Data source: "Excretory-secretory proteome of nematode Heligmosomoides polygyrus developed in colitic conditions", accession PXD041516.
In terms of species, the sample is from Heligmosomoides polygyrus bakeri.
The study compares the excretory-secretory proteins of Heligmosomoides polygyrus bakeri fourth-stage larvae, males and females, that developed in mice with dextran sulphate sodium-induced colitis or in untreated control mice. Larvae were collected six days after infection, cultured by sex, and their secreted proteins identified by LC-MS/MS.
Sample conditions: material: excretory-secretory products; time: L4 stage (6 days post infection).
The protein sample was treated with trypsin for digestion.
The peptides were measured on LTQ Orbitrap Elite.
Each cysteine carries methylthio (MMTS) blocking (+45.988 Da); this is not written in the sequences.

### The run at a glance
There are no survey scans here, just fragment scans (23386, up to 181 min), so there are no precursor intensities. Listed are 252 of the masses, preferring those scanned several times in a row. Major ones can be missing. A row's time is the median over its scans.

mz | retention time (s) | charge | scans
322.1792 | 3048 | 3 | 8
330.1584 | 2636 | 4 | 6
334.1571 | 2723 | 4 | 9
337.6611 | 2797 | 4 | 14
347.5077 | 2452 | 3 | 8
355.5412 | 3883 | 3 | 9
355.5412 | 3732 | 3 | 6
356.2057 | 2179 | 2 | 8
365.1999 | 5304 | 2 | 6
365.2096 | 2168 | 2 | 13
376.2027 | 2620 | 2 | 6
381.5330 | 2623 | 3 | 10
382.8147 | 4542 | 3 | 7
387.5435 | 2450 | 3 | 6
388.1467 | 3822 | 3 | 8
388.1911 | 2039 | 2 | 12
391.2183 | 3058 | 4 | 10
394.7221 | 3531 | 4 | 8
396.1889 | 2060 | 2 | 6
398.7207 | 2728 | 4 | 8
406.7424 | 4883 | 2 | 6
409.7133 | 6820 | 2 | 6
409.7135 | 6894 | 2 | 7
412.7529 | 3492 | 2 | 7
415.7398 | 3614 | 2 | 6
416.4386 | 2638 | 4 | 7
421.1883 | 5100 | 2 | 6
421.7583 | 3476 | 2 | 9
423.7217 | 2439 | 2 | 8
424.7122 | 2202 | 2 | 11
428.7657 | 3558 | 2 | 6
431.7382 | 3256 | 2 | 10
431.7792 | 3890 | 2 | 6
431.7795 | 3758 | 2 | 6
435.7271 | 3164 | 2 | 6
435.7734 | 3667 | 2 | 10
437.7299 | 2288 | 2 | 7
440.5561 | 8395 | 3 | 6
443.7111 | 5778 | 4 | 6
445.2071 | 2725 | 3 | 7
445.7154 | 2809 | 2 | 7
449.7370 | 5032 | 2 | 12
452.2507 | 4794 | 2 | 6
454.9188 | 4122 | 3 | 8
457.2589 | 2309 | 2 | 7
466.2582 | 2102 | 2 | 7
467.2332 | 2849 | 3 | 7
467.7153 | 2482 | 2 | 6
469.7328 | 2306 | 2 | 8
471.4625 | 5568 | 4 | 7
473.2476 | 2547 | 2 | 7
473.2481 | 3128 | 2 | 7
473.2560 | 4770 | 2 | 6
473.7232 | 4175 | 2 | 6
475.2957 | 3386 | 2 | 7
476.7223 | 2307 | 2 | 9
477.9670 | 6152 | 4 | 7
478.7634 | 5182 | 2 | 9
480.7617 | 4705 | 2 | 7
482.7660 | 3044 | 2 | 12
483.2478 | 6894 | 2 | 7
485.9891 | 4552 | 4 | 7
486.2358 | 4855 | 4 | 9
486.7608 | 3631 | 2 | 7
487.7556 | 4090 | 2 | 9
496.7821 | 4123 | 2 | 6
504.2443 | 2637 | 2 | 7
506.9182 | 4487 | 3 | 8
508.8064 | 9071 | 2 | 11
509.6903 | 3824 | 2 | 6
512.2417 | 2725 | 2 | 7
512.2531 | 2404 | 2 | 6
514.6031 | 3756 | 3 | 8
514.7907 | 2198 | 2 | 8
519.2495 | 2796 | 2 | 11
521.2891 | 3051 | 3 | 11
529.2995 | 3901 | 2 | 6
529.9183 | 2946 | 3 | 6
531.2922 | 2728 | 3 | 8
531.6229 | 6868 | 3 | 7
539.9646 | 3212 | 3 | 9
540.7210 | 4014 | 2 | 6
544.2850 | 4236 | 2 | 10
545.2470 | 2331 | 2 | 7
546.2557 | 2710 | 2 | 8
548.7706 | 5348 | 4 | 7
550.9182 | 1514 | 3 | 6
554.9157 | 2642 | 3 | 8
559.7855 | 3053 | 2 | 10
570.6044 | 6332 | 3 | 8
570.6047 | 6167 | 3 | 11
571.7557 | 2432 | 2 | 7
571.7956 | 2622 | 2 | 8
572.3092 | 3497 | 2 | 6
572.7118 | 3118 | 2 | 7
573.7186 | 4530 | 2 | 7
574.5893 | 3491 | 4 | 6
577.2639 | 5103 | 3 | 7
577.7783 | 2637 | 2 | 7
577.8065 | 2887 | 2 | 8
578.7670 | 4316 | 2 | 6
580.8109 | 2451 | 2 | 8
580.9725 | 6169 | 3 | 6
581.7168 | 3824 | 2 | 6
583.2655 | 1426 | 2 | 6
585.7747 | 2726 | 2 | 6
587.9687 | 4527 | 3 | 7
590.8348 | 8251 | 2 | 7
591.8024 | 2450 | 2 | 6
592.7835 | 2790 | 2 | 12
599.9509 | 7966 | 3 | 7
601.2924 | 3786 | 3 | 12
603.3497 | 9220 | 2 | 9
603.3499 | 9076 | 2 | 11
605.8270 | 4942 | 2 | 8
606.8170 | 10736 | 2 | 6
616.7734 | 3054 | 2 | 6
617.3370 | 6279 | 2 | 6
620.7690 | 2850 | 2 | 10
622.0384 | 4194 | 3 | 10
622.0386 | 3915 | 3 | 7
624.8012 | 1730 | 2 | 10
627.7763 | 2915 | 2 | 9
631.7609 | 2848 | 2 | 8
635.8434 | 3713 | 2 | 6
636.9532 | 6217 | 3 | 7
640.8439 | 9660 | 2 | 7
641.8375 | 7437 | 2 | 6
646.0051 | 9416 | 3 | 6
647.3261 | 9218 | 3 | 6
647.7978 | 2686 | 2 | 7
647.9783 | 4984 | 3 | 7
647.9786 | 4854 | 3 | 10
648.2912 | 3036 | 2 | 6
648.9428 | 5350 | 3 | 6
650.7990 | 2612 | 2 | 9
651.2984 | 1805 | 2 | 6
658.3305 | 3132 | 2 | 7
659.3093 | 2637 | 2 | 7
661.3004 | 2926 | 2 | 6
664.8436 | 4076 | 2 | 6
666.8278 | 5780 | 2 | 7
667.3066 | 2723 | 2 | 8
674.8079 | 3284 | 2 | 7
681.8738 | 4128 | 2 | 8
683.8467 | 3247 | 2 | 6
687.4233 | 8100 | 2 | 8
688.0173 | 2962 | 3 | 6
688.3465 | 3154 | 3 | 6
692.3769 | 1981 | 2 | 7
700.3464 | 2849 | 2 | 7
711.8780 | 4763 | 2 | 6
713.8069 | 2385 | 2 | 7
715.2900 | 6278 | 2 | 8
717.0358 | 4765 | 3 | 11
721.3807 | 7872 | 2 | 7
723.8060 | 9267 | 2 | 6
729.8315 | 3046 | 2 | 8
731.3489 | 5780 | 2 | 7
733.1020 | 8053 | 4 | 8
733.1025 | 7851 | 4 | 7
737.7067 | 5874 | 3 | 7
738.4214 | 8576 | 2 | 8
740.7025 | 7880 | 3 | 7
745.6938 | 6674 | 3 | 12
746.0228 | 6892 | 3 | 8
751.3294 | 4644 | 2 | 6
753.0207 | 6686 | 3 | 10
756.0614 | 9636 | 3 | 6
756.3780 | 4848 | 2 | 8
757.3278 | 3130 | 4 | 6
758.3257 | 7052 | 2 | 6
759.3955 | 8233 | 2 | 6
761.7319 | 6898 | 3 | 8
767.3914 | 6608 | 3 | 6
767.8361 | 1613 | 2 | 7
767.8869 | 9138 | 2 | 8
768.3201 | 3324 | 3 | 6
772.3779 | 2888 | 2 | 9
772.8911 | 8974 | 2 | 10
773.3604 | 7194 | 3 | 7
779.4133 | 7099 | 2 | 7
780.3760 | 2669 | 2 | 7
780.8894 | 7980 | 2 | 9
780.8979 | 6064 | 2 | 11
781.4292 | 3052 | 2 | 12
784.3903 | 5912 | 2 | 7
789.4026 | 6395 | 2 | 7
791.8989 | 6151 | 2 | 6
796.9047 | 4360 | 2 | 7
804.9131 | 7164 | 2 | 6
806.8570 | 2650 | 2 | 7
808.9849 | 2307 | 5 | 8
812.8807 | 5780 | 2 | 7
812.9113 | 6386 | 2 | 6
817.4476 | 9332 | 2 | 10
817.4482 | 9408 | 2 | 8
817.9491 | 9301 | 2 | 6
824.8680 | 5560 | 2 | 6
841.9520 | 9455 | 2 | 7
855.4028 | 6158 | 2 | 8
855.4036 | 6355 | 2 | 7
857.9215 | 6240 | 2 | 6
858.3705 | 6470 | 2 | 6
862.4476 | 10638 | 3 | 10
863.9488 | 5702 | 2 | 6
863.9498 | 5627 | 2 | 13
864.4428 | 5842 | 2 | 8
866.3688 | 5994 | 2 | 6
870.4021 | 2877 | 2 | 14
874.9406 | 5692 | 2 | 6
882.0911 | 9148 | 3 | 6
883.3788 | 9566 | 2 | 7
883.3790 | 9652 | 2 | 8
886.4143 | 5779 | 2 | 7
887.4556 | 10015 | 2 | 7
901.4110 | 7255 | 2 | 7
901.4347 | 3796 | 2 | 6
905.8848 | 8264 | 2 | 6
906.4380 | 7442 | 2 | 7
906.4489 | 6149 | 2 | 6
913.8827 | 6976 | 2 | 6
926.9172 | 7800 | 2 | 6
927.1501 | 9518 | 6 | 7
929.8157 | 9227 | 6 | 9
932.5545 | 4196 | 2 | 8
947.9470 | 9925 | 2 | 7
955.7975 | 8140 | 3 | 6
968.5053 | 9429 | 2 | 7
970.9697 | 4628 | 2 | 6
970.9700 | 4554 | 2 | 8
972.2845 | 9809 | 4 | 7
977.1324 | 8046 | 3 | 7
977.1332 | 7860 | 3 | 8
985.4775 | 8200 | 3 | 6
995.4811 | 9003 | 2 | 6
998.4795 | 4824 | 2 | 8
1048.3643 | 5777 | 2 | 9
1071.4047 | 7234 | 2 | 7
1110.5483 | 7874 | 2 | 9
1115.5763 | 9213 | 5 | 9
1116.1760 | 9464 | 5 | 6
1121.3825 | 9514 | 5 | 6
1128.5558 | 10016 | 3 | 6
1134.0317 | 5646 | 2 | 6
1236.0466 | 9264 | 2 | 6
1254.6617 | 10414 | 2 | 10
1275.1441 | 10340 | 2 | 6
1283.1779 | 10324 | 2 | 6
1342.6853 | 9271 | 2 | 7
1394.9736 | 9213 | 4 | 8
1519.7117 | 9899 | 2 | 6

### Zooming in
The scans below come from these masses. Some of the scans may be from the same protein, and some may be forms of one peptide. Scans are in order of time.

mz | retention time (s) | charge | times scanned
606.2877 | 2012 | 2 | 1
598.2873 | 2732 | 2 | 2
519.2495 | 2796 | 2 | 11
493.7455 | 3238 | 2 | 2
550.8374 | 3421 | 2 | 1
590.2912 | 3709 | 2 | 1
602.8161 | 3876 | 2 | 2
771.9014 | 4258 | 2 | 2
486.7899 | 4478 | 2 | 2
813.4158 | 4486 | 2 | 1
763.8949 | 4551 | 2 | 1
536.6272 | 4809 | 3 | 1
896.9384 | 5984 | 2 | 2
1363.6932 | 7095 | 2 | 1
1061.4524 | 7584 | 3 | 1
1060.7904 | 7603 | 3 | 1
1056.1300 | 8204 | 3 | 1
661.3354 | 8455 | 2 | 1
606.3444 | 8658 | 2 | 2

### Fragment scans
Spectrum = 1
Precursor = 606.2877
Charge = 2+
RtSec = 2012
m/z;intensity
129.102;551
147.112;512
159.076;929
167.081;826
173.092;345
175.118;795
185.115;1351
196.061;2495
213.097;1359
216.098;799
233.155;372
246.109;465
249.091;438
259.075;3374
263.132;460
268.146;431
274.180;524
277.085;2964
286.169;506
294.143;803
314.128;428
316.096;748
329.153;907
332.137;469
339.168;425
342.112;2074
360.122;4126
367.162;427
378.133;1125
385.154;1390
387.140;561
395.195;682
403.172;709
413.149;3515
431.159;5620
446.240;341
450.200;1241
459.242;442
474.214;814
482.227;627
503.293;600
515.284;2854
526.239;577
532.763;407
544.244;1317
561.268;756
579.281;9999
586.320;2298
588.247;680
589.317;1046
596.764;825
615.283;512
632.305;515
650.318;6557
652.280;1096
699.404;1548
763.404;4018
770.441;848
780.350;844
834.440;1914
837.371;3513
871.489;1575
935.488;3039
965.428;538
What each peak is: y1 +K at 147.112, y3 +TM[+15.9949] at 395.195, y4 +S at 482.227, y5 +P at 579.281, y6 +A at 650.318, y7 +L at 763.404, y8 +A at 834.440, y9 +T at 935.488, b2 +EM[+15.9949] at 277.085, b3 +T at 378.133, y1-H2O at 129.102, y5-CH4SO at 515.284, y5-H2O at 561.268, y6-CH4SO at 586.320, y6-H2O at 632.305, y7-CH4SO at 699.404, y8-CH4SO at 770.441, y9-CH4SO at 871.489, y9-H2O(2+) at 459.242, y10-H2O(2+) at 532.763, b2-H2O at 259.075, b3-H2O at 360.122, b4-H2O at 431.159, b5-H2O at 544.244, b6-H2O at 615.283, a2 at 249.091, internal TA at 173.092
What it could be:
1) EM[+15.9949]TALAPSTM[+15.9949]K (confidence 99%)
Source protein: a variant or close relative of Actin (HPBE_LOCUS20066, A0A183GCY5)

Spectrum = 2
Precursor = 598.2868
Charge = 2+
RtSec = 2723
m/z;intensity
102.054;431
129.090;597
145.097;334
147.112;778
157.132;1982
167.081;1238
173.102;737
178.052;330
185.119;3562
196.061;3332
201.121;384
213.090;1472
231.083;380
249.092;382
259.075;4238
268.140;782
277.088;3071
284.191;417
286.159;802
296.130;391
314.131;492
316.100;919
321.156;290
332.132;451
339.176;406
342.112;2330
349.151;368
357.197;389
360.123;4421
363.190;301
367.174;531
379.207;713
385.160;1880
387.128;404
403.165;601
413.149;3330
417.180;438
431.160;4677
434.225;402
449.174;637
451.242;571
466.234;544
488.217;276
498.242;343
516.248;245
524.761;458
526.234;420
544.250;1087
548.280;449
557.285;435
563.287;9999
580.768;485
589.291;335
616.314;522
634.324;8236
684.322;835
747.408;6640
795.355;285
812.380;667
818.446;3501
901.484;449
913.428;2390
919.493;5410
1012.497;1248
Relative to scan 1, the neutral mass is about 16.00 Da lighter. Shared peaks include that scan's b2 and y1. Moved by the same mass: scan 1's y4 to 466.234, y5 to 563.287, y6 to 634.324, y7 to 747.408, y8 to 818.446.
What each peak is: y1 +K at 147.112, y4 +STM at 466.234, y5 +P at 563.287, y6 +A at 634.324, y7 +L at 747.408, y8 +A at 818.446, y9 +T at 919.493, b2 +EM[+15.9949] at 277.088, b4 +TA at 449.174, y6-H2O at 616.314, y9-H2O at 901.484, y9-H2O(2+) at 451.242, y10-H2O(2+) at 524.761, b2-H2O at 259.075, b3-H2O at 360.123, b4-H2O at 431.160, b5-H2O at 544.250, a1 at 102.054, a2 at 249.092, internal PSTM at 417.180
What it could be:
1) EM[+15.9949]TALAPSTMK (confidence 99%)
Source protein: a variant or close relative of Actin (HPBE_LOCUS20066, A0A183GCY5)

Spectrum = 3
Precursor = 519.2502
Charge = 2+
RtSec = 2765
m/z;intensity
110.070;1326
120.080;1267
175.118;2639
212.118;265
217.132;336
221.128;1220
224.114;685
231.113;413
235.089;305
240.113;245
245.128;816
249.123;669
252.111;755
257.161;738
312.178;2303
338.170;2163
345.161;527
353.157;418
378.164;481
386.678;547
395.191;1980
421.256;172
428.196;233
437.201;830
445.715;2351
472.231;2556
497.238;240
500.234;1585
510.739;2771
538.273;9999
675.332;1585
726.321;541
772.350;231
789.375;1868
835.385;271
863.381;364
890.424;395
What each peak is: none made
What it could be: no peptide assigned

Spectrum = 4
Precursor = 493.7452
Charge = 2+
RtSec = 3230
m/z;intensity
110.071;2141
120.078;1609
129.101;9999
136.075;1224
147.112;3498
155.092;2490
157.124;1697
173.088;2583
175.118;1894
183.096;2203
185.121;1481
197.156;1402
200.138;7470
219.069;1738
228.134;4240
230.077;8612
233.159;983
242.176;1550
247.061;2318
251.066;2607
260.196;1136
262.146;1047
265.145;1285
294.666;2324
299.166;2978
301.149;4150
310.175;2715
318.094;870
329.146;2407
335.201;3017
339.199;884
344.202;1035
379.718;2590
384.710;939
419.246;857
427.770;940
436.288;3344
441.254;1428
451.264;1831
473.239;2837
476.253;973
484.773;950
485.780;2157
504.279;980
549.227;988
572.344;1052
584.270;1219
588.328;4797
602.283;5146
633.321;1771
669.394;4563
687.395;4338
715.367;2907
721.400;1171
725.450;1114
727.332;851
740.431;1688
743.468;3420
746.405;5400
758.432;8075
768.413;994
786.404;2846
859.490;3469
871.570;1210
What each peak is: y1 +K at 147.112, y2 +Y at 310.175, y3 +Y at 473.239, y4 +E at 602.283, y5 +L at 715.367, y6 +A at 786.404, y1-H2O at 129.101, y4-H2O at 584.270, immonium Y at 136.075
What it could be:
1) EAALEYYK (confidence 90%)
Source protein: Carboxylic ester hydrolase (ACE-3, F6LW95)
Further peaks fit a co-eluting peptide: KLLELESR, 2+, precursor 494.30. Ions: y1 at 175.118, y4 at 504.279, y5 at 633.321, y6 at 746.405, y7 at 859.490

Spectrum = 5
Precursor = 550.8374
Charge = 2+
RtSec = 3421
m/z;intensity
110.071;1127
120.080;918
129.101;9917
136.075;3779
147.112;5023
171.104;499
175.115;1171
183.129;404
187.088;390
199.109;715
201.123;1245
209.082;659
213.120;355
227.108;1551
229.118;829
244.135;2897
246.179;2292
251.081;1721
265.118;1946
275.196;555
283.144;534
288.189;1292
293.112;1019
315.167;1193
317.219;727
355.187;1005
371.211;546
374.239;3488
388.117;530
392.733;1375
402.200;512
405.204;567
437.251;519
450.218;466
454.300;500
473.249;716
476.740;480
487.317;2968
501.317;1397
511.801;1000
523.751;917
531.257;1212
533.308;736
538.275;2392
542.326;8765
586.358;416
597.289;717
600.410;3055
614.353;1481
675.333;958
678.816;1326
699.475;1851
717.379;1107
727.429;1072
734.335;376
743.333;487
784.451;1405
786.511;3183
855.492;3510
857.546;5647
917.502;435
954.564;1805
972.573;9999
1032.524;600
What each peak is: y1 +K at 147.112, y2 +V at 246.179, y3 +A at 317.219, y4 +G at 374.239, y5 +I at 487.317, y6 +I at 600.410, y7 +V at 699.475, y8 +S at 786.511, y9 +A at 857.546, y10 +D at 972.573, b3 +KDA at 315.167, b4 +S at 402.200, b6 +VI at 614.353, b7 +I at 727.429, b8 +G at 784.451, b8(2+) at 392.733, b9 +A at 855.492, b10 +V at 954.564, y1-H2O at 129.101, a6 at 586.358, prec-NH3(2+) at 542.326
What it could be:
1) KDASVIIGAVK (confidence 99%)
Source protein: Carboxylic ester hydrolase (ACE-3, F6LW95)

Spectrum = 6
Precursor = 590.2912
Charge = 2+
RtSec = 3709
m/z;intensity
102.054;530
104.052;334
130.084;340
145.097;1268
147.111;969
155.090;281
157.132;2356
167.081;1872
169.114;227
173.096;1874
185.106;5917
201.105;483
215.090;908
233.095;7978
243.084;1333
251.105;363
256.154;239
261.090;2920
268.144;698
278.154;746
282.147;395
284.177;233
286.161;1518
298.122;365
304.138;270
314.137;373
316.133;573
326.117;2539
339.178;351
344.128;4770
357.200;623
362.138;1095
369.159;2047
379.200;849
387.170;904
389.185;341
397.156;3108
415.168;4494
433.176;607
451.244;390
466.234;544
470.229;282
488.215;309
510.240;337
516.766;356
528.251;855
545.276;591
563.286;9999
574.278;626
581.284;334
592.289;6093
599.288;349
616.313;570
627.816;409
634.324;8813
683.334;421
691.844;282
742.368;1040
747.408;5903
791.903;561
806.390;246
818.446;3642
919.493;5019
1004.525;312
Against scan 2, the neutral mass is about 15.99 Da lighter. The peaks in common include scan 2's y1, y4, y5, y6, y7, y8 and y9. Shifted by that mass: scan 2's b2 to 261.090, b4 to 433.176.
What each peak is: y1 +K at 147.111, y2 +M at 278.154, y3 +T at 379.200, y4 +S at 466.234, y5 +P at 563.286, y5(2+) at 282.147, y6 +A at 634.324, y7 +L at 747.408, y8 +A at 818.446, y9 +T at 919.493, b2 +EM at 261.090, b3 +T at 362.138, b4 +A at 433.176, y5-H2O at 545.276, y6-H2O at 616.313, y9-H2O(2+) at 451.244, y10-H2O(2+) at 516.766, b3-H2O at 344.128, b4-H2O at 415.168, b5-H2O at 528.251, b6-H2O at 599.288, a1 at 102.054, a2 at 233.095, prec-H2O(2+) at 581.284, immonium M at 104.052
What it could be:
1) EMTALAPSTMK (confidence 99%)
Source protein: a variant or close relative of Actin (HPBE_LOCUS20066, A0A183GCY5)

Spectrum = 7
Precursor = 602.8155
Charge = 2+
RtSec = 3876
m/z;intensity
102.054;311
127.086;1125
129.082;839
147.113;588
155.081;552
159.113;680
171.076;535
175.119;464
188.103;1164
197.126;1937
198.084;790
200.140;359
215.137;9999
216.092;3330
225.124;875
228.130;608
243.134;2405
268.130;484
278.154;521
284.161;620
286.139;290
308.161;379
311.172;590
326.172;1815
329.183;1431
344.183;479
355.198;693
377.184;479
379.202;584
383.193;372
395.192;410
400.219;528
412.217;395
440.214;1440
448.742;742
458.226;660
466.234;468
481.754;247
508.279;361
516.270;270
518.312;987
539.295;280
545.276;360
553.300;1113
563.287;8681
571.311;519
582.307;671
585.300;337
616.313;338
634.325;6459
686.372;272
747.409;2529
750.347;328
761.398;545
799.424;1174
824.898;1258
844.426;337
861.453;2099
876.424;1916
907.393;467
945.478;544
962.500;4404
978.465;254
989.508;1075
What each peak is: y1 +K at 147.113, y2 +M at 278.154, y3 +T at 379.202, y4 +S at 466.234, y5 +P at 563.287, y6 +A at 634.325, y7 +L at 747.409, y8 +N at 861.453, y9 +T at 962.500, y9(2+) at 481.754, b2 +EI at 243.134, b3 +T at 344.183, b4 +N at 458.226, b5 +L at 571.311, y5-H2O at 545.276, y6-H2O at 616.313, y8-NH3 at 844.426, y9-NH3 at 945.478, b2-H2O at 225.124, b3-H2O at 326.172, b4-H2O at 440.214, b5-H2O at 553.300, a1 at 102.054, a2 at 215.137, internal PST-H2O at 268.130, internal PST at 286.139, internal ITN-H2O at 311.172, internal ITN at 329.183, internal TNLA at 400.219
What it could be:
1) EITNLAPSTMK (confidence 99%)
Source protein: a variant or close relative of Actin (HPBE_LOCUS20066, A0A183GCY5)

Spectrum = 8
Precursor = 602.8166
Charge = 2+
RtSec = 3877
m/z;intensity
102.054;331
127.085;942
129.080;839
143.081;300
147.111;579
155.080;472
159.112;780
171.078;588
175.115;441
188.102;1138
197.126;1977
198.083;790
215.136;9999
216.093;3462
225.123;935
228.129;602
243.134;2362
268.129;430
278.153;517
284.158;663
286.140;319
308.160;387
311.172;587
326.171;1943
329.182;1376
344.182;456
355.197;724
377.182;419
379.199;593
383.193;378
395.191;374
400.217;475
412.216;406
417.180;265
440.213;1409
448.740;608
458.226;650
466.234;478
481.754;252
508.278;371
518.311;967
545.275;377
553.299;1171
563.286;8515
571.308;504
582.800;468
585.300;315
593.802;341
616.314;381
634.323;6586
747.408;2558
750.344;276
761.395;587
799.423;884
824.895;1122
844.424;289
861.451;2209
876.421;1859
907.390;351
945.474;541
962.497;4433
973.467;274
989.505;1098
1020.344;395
Same precursor as scan 7 and at about the same time. Shared peaks include scan 7's y3, y4, y5, y6, y7, y8, y9 and y9(2+).
What each peak is: y1 +K at 147.111, y2 +M at 278.153, y3 +T at 379.199, y4 +S at 466.234, y5 +P at 563.286, y6 +A at 634.323, y7 +L at 747.408, y8 +N at 861.451, y9 +T at 962.497, y9(2+) at 481.754, b2 +EI at 243.134, b3 +T at 344.182, b4 +N at 458.226, b5 +L at 571.308, y5-H2O at 545.275, y6-H2O at 616.314, y8-NH3 at 844.424, y9-NH3 at 945.474, b2-H2O at 225.123, b3-H2O at 326.171, b4-H2O at 440.213, b5-H2O at 553.299, a1 at 102.054, a2 at 215.136, internal PST-H2O at 268.129, internal PST at 286.140, internal ITN-H2O at 311.172, internal ITN at 329.182, internal TNLA at 400.217, internal PSTM at 417.180
What it could be:
1) EITNLAPSTMK (confidence 99%)
Source protein: a variant or close relative of Actin (HPBE_LOCUS20066, A0A183GCY5)

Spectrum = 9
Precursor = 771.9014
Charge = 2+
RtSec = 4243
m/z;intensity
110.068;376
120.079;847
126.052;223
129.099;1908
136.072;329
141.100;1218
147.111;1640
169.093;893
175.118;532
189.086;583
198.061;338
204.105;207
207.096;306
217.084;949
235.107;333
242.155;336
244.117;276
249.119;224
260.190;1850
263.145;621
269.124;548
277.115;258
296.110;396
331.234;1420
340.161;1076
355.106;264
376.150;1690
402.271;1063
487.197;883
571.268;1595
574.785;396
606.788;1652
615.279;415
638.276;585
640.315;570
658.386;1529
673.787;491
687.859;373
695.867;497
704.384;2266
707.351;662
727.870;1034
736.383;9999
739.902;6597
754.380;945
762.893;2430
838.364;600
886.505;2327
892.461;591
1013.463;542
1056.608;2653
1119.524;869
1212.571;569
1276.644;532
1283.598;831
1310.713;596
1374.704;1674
What each peak is: y1 +K at 147.111, y3 +AL at 331.234, y4 +A at 402.271, y6 +QQ at 658.386, y8 +LD at 886.505, y10 +GL at 1056.608, y13 +GNM[+15.9949] at 1374.704, y13(2+) at 687.859, y14(2+) +P at 736.383, b4 at 340.161, b5 +M[+15.9949] at 487.197, b10 at 1013.463, b12 +QA at 1212.571, b13 +A at 1283.598, y13-CH4SO at 1310.713, y14-CH4SO(2+) at 704.384, y14-NH3(2+) at 727.870, a2 at 141.100, prec-CH4SO(2+) at 739.902, prec-H2O(2+) at 762.893, internal PGN at 269.124
What it could be:
1) APGNM[+15.9949]GLLDQQAALK (confidence 99%)
Source protein: Carboxylic ester hydrolase (ACE-3, F6LW95)

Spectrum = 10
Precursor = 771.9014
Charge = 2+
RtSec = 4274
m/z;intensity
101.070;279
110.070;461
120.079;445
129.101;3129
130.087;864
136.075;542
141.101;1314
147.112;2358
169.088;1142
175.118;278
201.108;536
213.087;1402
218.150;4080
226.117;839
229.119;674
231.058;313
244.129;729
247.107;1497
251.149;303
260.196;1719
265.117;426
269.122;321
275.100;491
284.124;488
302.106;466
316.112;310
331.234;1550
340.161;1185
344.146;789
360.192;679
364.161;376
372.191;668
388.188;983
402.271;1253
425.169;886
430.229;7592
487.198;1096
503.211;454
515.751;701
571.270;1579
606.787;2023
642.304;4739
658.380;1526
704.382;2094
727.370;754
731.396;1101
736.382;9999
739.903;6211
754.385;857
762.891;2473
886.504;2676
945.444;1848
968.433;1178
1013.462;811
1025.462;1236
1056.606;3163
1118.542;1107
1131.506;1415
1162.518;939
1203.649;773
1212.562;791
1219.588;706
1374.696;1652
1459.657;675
Same precursor as scan 9. Shared peaks include scan 9's y1, y3, y4, y6, y8, y10, y13 and y14(2+).
What each peak is: y1 +K at 147.112, y2 +L at 260.196, y3 +A at 331.234, y4 +A at 402.271, y6 +QQ at 658.380, y8 +LD at 886.504, y10 +GL at 1056.606, y11 +M[+15.9949] at 1203.649, y13 +GN at 1374.696, y14(2+) +P at 736.382, b3 +APG at 226.117, b4 +N at 340.161, b5 +M[+15.9949] at 487.198, b10 at 1013.462, b12 +QA at 1212.562, y1-H2O at 129.101, y1-NH3 at 130.087, y14-CH4SO(2+) at 704.382, y14-H2O(2+) at 727.370, a2 at 141.101, prec-CH4SO(2+) at 739.903, prec-H2O(2+) at 762.891, internal PGN at 269.122, immonium Q at 101.070
What it could be:
1) APGNM[+15.9949]GLLDQQAALK (confidence 99%)
Source protein: Carboxylic ester hydrolase (ACE-3, F6LW95)

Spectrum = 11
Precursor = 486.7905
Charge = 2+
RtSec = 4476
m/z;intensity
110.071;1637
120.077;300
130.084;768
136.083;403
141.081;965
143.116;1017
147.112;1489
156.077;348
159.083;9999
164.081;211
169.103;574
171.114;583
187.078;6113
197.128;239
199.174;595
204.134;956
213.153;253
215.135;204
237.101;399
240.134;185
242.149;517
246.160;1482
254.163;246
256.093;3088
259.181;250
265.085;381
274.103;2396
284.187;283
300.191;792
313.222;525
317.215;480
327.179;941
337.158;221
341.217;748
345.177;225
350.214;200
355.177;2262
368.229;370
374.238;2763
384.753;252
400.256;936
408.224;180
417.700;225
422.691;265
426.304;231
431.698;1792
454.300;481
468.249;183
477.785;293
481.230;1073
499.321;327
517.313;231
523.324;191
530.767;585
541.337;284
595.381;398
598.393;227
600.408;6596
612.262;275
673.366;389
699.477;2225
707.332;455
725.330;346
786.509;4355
Relative to scan 5, this peptide measures about 128.09 Da lighter. Recurring here: that scan's y1, y3, y4, y6, y7 and y8. Moved by the same mass: scan 5's b4 to 274.103 (b3 here).
What each peak is: y1 +K at 147.112, y3 +AV at 317.215, y4 +G at 374.238, y6 +II at 600.408, y7 +V at 699.477, y8 +S at 786.509, b3 +DAS at 274.103, y1-NH3 at 130.084, y3-NH3 at 300.191, y8-H2O(2+) at 384.753, b3-H2O at 256.093, b5-H2O at 468.249, prec-H2O(2+) at 477.785, internal IGA at 242.149, internal IGAV at 341.217
What it could be:
1) DASVIIGAVK (confidence 85%)
Source protein: Carboxylic ester hydrolase (ACE-3, F6LW95)

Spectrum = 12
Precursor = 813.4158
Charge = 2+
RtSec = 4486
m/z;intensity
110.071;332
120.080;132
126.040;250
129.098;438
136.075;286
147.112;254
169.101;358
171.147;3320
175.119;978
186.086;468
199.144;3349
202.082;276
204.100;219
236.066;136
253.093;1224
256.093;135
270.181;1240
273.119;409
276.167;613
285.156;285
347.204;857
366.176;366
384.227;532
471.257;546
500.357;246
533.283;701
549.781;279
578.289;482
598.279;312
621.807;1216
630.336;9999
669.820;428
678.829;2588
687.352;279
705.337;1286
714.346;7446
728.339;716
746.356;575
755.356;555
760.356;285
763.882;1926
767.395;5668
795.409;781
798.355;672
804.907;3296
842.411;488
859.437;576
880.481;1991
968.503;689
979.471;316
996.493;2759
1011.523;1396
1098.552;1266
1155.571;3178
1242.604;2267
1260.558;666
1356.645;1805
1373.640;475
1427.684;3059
What each peak is: y1 +R at 175.119, y2 +T at 276.167, y3 +A at 347.204, y4 +W at 533.283, y5 +P at 630.336, y6 +H at 767.395, y7 +I at 880.481, y8 +M at 1011.523, y9 +S at 1098.552, y9(2+) at 549.781, y10 +G at 1155.571, y10(2+) at 578.289, y11 +S at 1242.604, y11(2+) at 621.807, y12 +N at 1356.645, y12(2+) at 678.829, y13 +A at 1427.684, y13(2+) at 714.346, y14(2+) +V at 763.882, b2 +VV at 199.144, b3 +A at 270.181, b4 +N at 384.227, b5 +S at 471.257, b8 +GSM at 746.356, b9 +I at 859.437, b10 +H at 996.493, y12-H2O(2+) at 669.820, y13-H2O(2+) at 705.337, b7-NH3 at 598.279, b8-H2O at 728.339, b9-NH3 at 842.411, b10-NH3 at 979.471, a2 at 171.147, a10 at 968.503, prec-NH3(2+) at 804.907, internal AN at 186.086, internal NS at 202.082, internal ANS at 273.119, internal VAN at 285.156, immonium H at 110.071
What it could be:
1) VVANSGSMIHPWATR (confidence 99%)
Source protein: a variant or close relative of Carboxylic ester hydrolase (ACE-3, F6LW95)

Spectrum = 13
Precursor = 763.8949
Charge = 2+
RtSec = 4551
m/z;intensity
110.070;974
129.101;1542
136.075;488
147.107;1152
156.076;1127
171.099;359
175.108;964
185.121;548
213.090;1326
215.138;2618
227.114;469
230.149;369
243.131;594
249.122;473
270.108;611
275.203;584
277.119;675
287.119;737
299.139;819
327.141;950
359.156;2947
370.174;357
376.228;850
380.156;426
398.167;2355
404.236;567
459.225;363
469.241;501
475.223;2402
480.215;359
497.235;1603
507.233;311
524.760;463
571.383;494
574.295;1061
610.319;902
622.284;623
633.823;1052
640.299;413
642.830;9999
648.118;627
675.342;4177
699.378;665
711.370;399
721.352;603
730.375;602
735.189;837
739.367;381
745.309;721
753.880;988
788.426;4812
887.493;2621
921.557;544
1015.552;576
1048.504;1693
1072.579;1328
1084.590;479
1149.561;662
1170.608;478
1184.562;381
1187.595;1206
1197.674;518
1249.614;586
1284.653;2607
What each peak is: y4 at 475.223, y5 +V at 574.295, y6 +T at 675.342, y7 +I at 788.426, y8 +V at 887.493, y9 +Q at 1015.552, y10 +G at 1072.579, y11 +D at 1187.595, y12 +P at 1284.653, y12(2+) at 642.830, y13(2+) +L at 699.378, b2 +EL at 243.131, b6 at 640.299, b7 +V at 739.367, y12-H2O(2+) at 633.823, b6-H2O at 622.284, b7-H2O at 721.352, a2 at 215.138, a7 at 711.370, internal PDG at 270.108, internal PDGQ at 398.167, internal PDGQV at 497.235, internal PDGQVI at 610.319
What it could be:
1) ELPDGQVITVGNER (confidence 99%)
Source protein: Actin (HPBE_LOCUS20066, A0A183GCY5)

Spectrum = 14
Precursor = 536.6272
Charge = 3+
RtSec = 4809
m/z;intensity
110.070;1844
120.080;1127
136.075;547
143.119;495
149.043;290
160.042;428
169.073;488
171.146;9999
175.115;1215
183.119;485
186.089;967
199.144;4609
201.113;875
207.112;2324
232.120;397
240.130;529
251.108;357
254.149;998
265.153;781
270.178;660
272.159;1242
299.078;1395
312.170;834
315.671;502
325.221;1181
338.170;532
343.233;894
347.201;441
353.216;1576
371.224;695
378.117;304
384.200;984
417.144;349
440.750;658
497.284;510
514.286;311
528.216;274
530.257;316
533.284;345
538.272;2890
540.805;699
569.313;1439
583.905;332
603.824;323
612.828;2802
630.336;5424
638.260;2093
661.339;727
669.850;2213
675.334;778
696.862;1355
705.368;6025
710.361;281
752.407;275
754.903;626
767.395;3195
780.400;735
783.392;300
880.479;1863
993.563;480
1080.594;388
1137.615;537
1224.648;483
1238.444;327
What each peak is: y3 +ATR at 347.201, y4 +W at 533.284, y5 +P at 630.336, y5(2+) at 315.671, y6 +H at 767.395, y6(2+) at 384.200, y7 +I at 880.479, y8 +I at 993.563, y8(2+) at 497.284, y9 +S at 1080.594, y9(2+) at 540.805, y10 +G at 1137.615, y10(2+) at 569.313, y11 +S at 1224.648, y11(2+) at 612.828, y12(2+) +N at 669.850, y13(2+) +A at 705.368, y14(2+) +V at 754.903, b2 +VV at 199.144, b3 +A at 270.178, y11-H2O(2+) at 603.824, y12-NH3(2+) at 661.339, internal AN at 186.089, immonium H at 110.070
What it could be:
1) VVANSGSIIHPWATR (confidence 99%)
Source protein: Carboxylic ester hydrolase (ACE-3, F6LW95)

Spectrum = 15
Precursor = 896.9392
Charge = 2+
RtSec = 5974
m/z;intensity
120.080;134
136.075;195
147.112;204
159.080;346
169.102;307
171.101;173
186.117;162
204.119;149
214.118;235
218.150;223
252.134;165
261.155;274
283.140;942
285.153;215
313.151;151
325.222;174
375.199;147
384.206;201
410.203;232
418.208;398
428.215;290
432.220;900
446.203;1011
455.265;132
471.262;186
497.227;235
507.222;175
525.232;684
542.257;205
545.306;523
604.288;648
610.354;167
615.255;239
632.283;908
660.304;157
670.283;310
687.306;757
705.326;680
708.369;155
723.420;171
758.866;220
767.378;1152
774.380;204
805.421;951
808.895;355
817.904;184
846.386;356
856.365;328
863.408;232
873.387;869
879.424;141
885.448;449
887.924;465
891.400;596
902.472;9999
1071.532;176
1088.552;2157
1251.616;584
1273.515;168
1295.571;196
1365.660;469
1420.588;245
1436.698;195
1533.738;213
What each peak is: y1 +K at 147.112, y3 +GG at 261.155, y4 +N at 375.199, y5 +G at 432.220, y6 +I at 545.306, y7 +Y at 708.369, y8 +P at 805.421, y9 +P at 902.472, y10 +W at 1088.552, y11 +Y at 1251.616, y12 +N at 1365.660, y13 +A at 1436.698, y14 +P at 1533.738, y14(2+) at 767.378, y15(2+) +T at 817.904, b5 at 428.215, b6 +N at 542.257, b7 +Y at 705.326, b8 +W at 891.400, y9-NH3 at 885.448, y10-NH3 at 1071.532, y14-NH3(2+) at 758.866, y15-H2O(2+) at 808.895, b5-H2O at 410.203, b6-NH3 at 525.232, b7-H2O at 687.306, b8-H2O at 873.387, a8 at 863.408, prec-H2O(2+) at 887.924, internal PAN at 283.140, internal IGN at 285.153, internal PANY at 446.203, internal PPYI at 471.262, internal PANYW at 632.283, immonium Y at 136.075
What it could be:
1) TGTPANYWPPYIGNGGK (confidence 99%)
Source protein: Carboxylic ester hydrolase (ACE-3, F6LW95)

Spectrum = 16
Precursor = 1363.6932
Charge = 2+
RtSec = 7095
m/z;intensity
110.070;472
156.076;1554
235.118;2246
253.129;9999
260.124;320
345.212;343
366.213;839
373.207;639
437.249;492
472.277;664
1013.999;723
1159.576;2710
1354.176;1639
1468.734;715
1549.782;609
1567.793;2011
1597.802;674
What each peak is: y1 +H at 156.076, y2 +P at 253.129, y3 +L at 366.213, y4 +A at 437.249, y10 at 1159.576, y14 at 1597.802, y19(2+) at 1013.999, b3 +TTG at 260.124, b4 +I at 373.207, b5 +V at 472.277, b15 at 1468.734, b16 +V at 1567.793, y2-H2O at 235.118, b16-H2O at 1549.782, a4 at 345.212, immonium H at 110.070
What it could be:
1) TTGIVLDTGDGVTHTVPIYEGYALPH (confidence 90%)
Source protein: a variant or close relative of Actin (HPBE_LOCUS20066, A0A183GCY5)

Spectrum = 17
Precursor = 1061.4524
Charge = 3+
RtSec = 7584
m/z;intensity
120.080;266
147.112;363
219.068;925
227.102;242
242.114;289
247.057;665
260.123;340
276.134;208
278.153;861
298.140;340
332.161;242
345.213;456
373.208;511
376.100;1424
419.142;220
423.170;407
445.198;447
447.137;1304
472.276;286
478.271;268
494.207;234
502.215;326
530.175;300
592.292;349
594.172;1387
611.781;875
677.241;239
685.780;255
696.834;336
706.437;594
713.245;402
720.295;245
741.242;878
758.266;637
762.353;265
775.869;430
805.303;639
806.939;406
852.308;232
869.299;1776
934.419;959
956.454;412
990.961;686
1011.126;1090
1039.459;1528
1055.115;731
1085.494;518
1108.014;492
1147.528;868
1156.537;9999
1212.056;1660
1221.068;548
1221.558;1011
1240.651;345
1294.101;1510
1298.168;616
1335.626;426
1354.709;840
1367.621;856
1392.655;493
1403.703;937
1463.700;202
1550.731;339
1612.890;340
What each peak is: y1 +K at 147.112, y2 +M at 278.153, y4 +SI at 478.271, y8 at 956.454, y9 +E at 1085.494, y10(2+) +H at 611.781, y11 +I at 1335.626, y12 +G at 1392.655, y12(2+) at 696.834, y13 +A at 1463.700, y14 +S at 1550.731, y14(2+) at 775.869, y17(2+) +GME at 934.419, y18(2+) +L at 990.961, y20(2+) +SF at 1108.014, y21(2+) +P at 1156.537, y23(2+) +FQ at 1294.101, y24(2+) +M[+15.9949] at 1367.621, y27(3+) +PEA at 1011.126, b2 +CP at 247.057, b3 +E at 376.100, b4 +A at 447.137, b5 +M[+15.9949] at 594.172, b6 +F at 741.242, b7 +Q at 869.299, y21-H2O(2+) at 1147.528, y22-NH3(2+) at 1212.056, b5-CH4SO at 530.175, b6-CH4SO at 677.241, b7-CH4SO at 805.303, a4 at 419.142, a6 at 713.245, prec-CH4SO(3+) at 1039.459, prec-NH3(3+) at 1055.115, internal PE at 227.102, internal FQ at 276.134, internal PEA at 298.140, internal PSF at 332.161, internal M[+15.9949]FQ at 423.170, internal AM[+15.9949]FQ at 494.207, immonium F at 120.080
What it could be:
1) CPEAM[+15.9949]FQPSFLGMESAGIHENSYNSIMK isolated at M+2 (confidence 90%)
Source protein: a variant or close relative of Actin (HPBE_LOCUS20066, A0A183GCY5)

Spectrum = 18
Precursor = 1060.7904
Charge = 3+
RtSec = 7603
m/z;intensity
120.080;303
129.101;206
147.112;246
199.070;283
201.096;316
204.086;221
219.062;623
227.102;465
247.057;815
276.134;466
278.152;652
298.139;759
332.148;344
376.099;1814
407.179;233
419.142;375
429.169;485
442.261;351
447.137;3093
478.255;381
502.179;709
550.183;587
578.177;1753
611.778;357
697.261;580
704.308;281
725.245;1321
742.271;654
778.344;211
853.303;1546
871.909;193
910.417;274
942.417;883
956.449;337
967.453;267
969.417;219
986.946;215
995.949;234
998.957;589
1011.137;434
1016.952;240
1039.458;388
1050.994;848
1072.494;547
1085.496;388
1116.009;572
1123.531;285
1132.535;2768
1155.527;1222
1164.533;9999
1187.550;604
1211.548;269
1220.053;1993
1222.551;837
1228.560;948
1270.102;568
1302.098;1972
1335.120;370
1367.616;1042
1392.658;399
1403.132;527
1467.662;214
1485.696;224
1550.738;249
What each peak is: y1 +K at 147.112, y2 +M at 278.152, y8 at 956.449, y9 +E at 1085.496, y10 +H at 1222.551, y10(2+) at 611.778, y12 +GI at 1392.658, y14 +SA at 1550.738, y17(2+) +GM[+15.9949]E at 942.417, y18(2+) +L at 998.957, y19(2+) +F at 1072.494, y20(2+) +S at 1116.009, y21(2+) +P at 1164.533, y22(2+) +Q at 1228.560, y23(2+) +F at 1302.098, y24(2+) +M at 1367.616, y25(2+) +A at 1403.132, y26(2+) +E at 1467.662, b2 +CP at 247.057, b3 +E at 376.099, b4 +A at 447.137, b5 +M at 578.177, b6 +F at 725.245, b7 +Q at 853.303, y1-H2O at 129.101, y17-CH4SO(2+) at 910.417, y21-CH4SO(2+) at 1132.535, y21-H2O(2+) at 1155.527, y22-NH3(2+) at 1220.053, y23-CH4SO(2+) at 1270.102, a2 at 219.062, a4 at 419.142, a5 at 550.183, prec-CH4SO(3+) at 1039.458, internal PE at 227.102, internal FQ at 276.134, internal PEA at 298.139, internal PEAMFQ at 704.308, immonium F at 120.080
What it could be:
1) CPEAMFQPSFLGM[+15.9949]ESAGIHENSYNSIMK (confidence 99%)
Source protein: a variant or close relative of Actin (HPBE_LOCUS20066, A0A183GCY5)

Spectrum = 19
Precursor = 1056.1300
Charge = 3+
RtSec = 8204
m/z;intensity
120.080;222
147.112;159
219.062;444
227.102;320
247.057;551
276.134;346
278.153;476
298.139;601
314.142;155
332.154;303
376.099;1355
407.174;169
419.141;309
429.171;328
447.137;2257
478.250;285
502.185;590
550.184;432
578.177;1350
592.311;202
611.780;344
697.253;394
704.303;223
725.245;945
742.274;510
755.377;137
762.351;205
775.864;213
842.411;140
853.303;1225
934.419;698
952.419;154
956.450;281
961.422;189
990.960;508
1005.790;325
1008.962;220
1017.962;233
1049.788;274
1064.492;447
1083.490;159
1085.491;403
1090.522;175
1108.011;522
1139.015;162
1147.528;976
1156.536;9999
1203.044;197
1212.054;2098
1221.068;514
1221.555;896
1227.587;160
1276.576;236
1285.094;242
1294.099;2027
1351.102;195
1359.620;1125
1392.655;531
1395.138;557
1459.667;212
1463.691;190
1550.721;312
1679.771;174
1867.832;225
What each peak is: y1 +K at 147.112, y2 +M at 278.153, y5 +NSI at 592.311, y6 +Y at 755.377, y7 +S at 842.411, y8 +N at 956.450, y9 +E at 1085.491, y10(2+) +H at 611.780, y12 +GI at 1392.655, y13 +A at 1463.691, y14 +S at 1550.721, y14(2+) at 775.864, y15 +E at 1679.771, y17 +GM at 1867.832, y17(2+) at 934.419, y18(2+) +L at 990.960, y19(2+) +F at 1064.492, y20(2+) +S at 1108.011, y21(2+) +P at 1156.536, y23(2+) +FQ at 1294.099, y24(2+) +M at 1359.620, y25(2+) +A at 1395.138, y26(2+) +E at 1459.667, y27(3+) +P at 1005.790, b2 +CP at 247.057, b3 +E at 376.099, b4 +A at 447.137, b5 +M at 578.177, b6 +F at 725.245, b7 +Q at 853.303, y21-H2O(2+) at 1147.528, y22-NH3(2+) at 1212.054, y23-H2O(2+) at 1285.094, y24-NH3(2+) at 1351.102, a2 at 219.062, a4 at 419.141, a5 at 550.184, a6 at 697.253, prec-NH3(3+) at 1049.788, internal PE at 227.102, internal FQ at 276.134, internal PEA at 298.139, internal MFQ at 407.174, internal PEAMFQ at 704.303, immonium F at 120.080
What it could be:
1) CPEAMFQPSFLGMESAGIHENSYNSIMK isolated at M+2 (confidence 99%)
Source protein: a variant or close relative of Actin (HPBE_LOCUS20066, A0A183GCY5)

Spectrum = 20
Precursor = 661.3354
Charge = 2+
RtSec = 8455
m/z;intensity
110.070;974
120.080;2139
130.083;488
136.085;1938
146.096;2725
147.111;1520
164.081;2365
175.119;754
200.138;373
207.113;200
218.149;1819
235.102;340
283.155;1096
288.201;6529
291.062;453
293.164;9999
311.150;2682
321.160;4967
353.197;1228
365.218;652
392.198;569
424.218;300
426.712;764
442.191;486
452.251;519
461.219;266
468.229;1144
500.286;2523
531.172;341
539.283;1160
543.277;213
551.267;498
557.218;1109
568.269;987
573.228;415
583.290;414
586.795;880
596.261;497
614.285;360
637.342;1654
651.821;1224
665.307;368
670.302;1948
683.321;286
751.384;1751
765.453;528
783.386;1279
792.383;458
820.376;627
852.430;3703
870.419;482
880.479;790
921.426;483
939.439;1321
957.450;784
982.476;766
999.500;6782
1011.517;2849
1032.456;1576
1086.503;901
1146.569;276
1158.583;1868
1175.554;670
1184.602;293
What each peak is: y1 +K at 147.111, y2 +A at 218.149, y3 +F at 365.218, y4 +S at 452.251, y5 +S at 539.283, y7 +LI at 765.453, y8 +D at 880.479, y9 +M at 1011.517, y10 +F at 1158.583, b1 +[+26.0157]-H at 164.081, b2 +F at 311.150, b3 +M at 442.191, b4 +D at 557.218, b5 +L at 670.302, b6 +I at 783.386, b6(2+) at 392.198, b7 +S at 870.419, b8 +S at 957.450, b10 +FA at 1175.554, y2-H2O at 200.138, b7-H2O(2+) at 426.712, b8-H2O at 939.439, b9-H2O at 1086.503, a1 at 136.085, a2 at 283.155, immonium H at 110.070, immonium F at 120.080
What it could be:
1) [+26.0157]-HFMDLISSFAK (confidence 80%)
Source protein: Carboxylic ester hydrolase (ACE-3, F6LW95), if the peptide is right

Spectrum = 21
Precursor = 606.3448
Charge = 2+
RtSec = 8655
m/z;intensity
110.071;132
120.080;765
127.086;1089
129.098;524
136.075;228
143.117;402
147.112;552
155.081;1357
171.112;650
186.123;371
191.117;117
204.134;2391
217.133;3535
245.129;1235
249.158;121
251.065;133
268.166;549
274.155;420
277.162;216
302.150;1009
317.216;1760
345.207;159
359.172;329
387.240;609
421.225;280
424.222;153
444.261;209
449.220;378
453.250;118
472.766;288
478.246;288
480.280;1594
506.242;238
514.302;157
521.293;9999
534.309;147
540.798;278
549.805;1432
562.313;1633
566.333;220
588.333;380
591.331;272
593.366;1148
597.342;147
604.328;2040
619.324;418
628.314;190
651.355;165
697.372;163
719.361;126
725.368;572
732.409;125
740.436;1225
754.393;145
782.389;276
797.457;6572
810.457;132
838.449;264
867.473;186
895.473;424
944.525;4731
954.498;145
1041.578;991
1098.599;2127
What each peak is: y1 +K at 147.112, y2 +G at 204.134, y3 +L at 317.216, y4 +Y at 480.280, y5 +L at 593.366, y6 +F at 740.436, y7 +G at 797.457, y8 +F at 944.525, y8(2+) at 472.766, y9 +P at 1041.578, y9(2+) at 521.293, y10 +G at 1098.599, y10(2+) at 549.805, b2 +LG at 171.112, b3 +P at 268.166, b6 +FGF at 619.324, b7 +L at 732.409, b8 +Y at 895.473, y2-H2O at 186.123, a2 at 143.117, a6 at 591.331, a8 at 867.473, prec-H2O(2+) at 597.342, internal GP-CO at 127.086, internal GP at 155.081, internal PF-CO at 217.133, internal PF at 245.129, internal GPF at 302.150, internal GPFG at 359.172, internal FLY at 424.222, internal PFGF at 449.220, internal PFGFLY at 725.368, immonium F at 120.080, immonium Y at 136.075
What it could be:
1) LGPFGFLYLGK (confidence 99%)
Source protein: Carboxylic ester hydrolase (ACE-3, F6LW95)

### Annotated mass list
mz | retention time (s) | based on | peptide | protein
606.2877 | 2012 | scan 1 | EM[+15.9949]TALAPSTM[+15.9949]K | a variant or close relative of Actin (A0A183GCY5)
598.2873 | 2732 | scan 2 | EM[+15.9949]TALAPSTMK | a variant or close relative of Actin (A0A183GCY5)
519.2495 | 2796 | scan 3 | not assigned | -
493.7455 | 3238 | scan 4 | EAALEYYK | ACE-3
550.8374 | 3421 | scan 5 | KDASVIIGAVK | ACE-3
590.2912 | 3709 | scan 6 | EMTALAPSTMK | a variant or close relative of Actin (A0A183GCY5)
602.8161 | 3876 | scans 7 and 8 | EITNLAPSTMK | a variant or close relative of Actin (A0A183GCY5)
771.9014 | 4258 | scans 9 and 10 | APGNM[+15.9949]GLLDQQAALK | ACE-3
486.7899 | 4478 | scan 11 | DASVIIGAVK | ACE-3
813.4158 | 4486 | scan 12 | VVANSGSMIHPWATR | a variant or close relative of ACE-3
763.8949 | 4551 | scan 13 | ELPDGQVITVGNER | Actin (A0A183GCY5)
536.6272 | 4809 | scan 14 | VVANSGSIIHPWATR | ACE-3
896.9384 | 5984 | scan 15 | TGTPANYWPPYIGNGGK | ACE-3
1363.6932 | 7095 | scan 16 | TTGIVLDTGDGVTHTVPIYEGYALPH | a variant or close relative of Actin (A0A183GCY5)
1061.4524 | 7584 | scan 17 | CPEAM[+15.9949]FQPSFLGMESAGIHENSYNSIMK isolated at M+2 | a variant or close relative of Actin (A0A183GCY5)
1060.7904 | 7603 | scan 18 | CPEAMFQPSFLGM[+15.9949]ESAGIHENSYNSIMK | a variant or close relative of Actin (A0A183GCY5)
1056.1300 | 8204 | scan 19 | CPEAMFQPSFLGMESAGIHENSYNSIMK isolated at M+2 | a variant or close relative of Actin (A0A183GCY5)
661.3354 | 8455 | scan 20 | [+26.0157]-HFMDLISSFAK (uncertain) | ACE-3, if the peptide is right
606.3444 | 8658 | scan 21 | LGPFGFLYLGK | ACE-3

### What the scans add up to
- Scans 1, 2, 6, 7, 8, 13, 16, 17, 18 and 19: 5 peptides of Actin (HPBE_LOCUS20066, A0A183GCY5) or of its close relatives.
- Scans 4, 5, 9, 10, 11, 12, 14, 15 and 21: 8 peptides of Carboxylic ester hydrolase (ACE-3, F6LW95) or of its close relatives. Scan 20 may belong here too.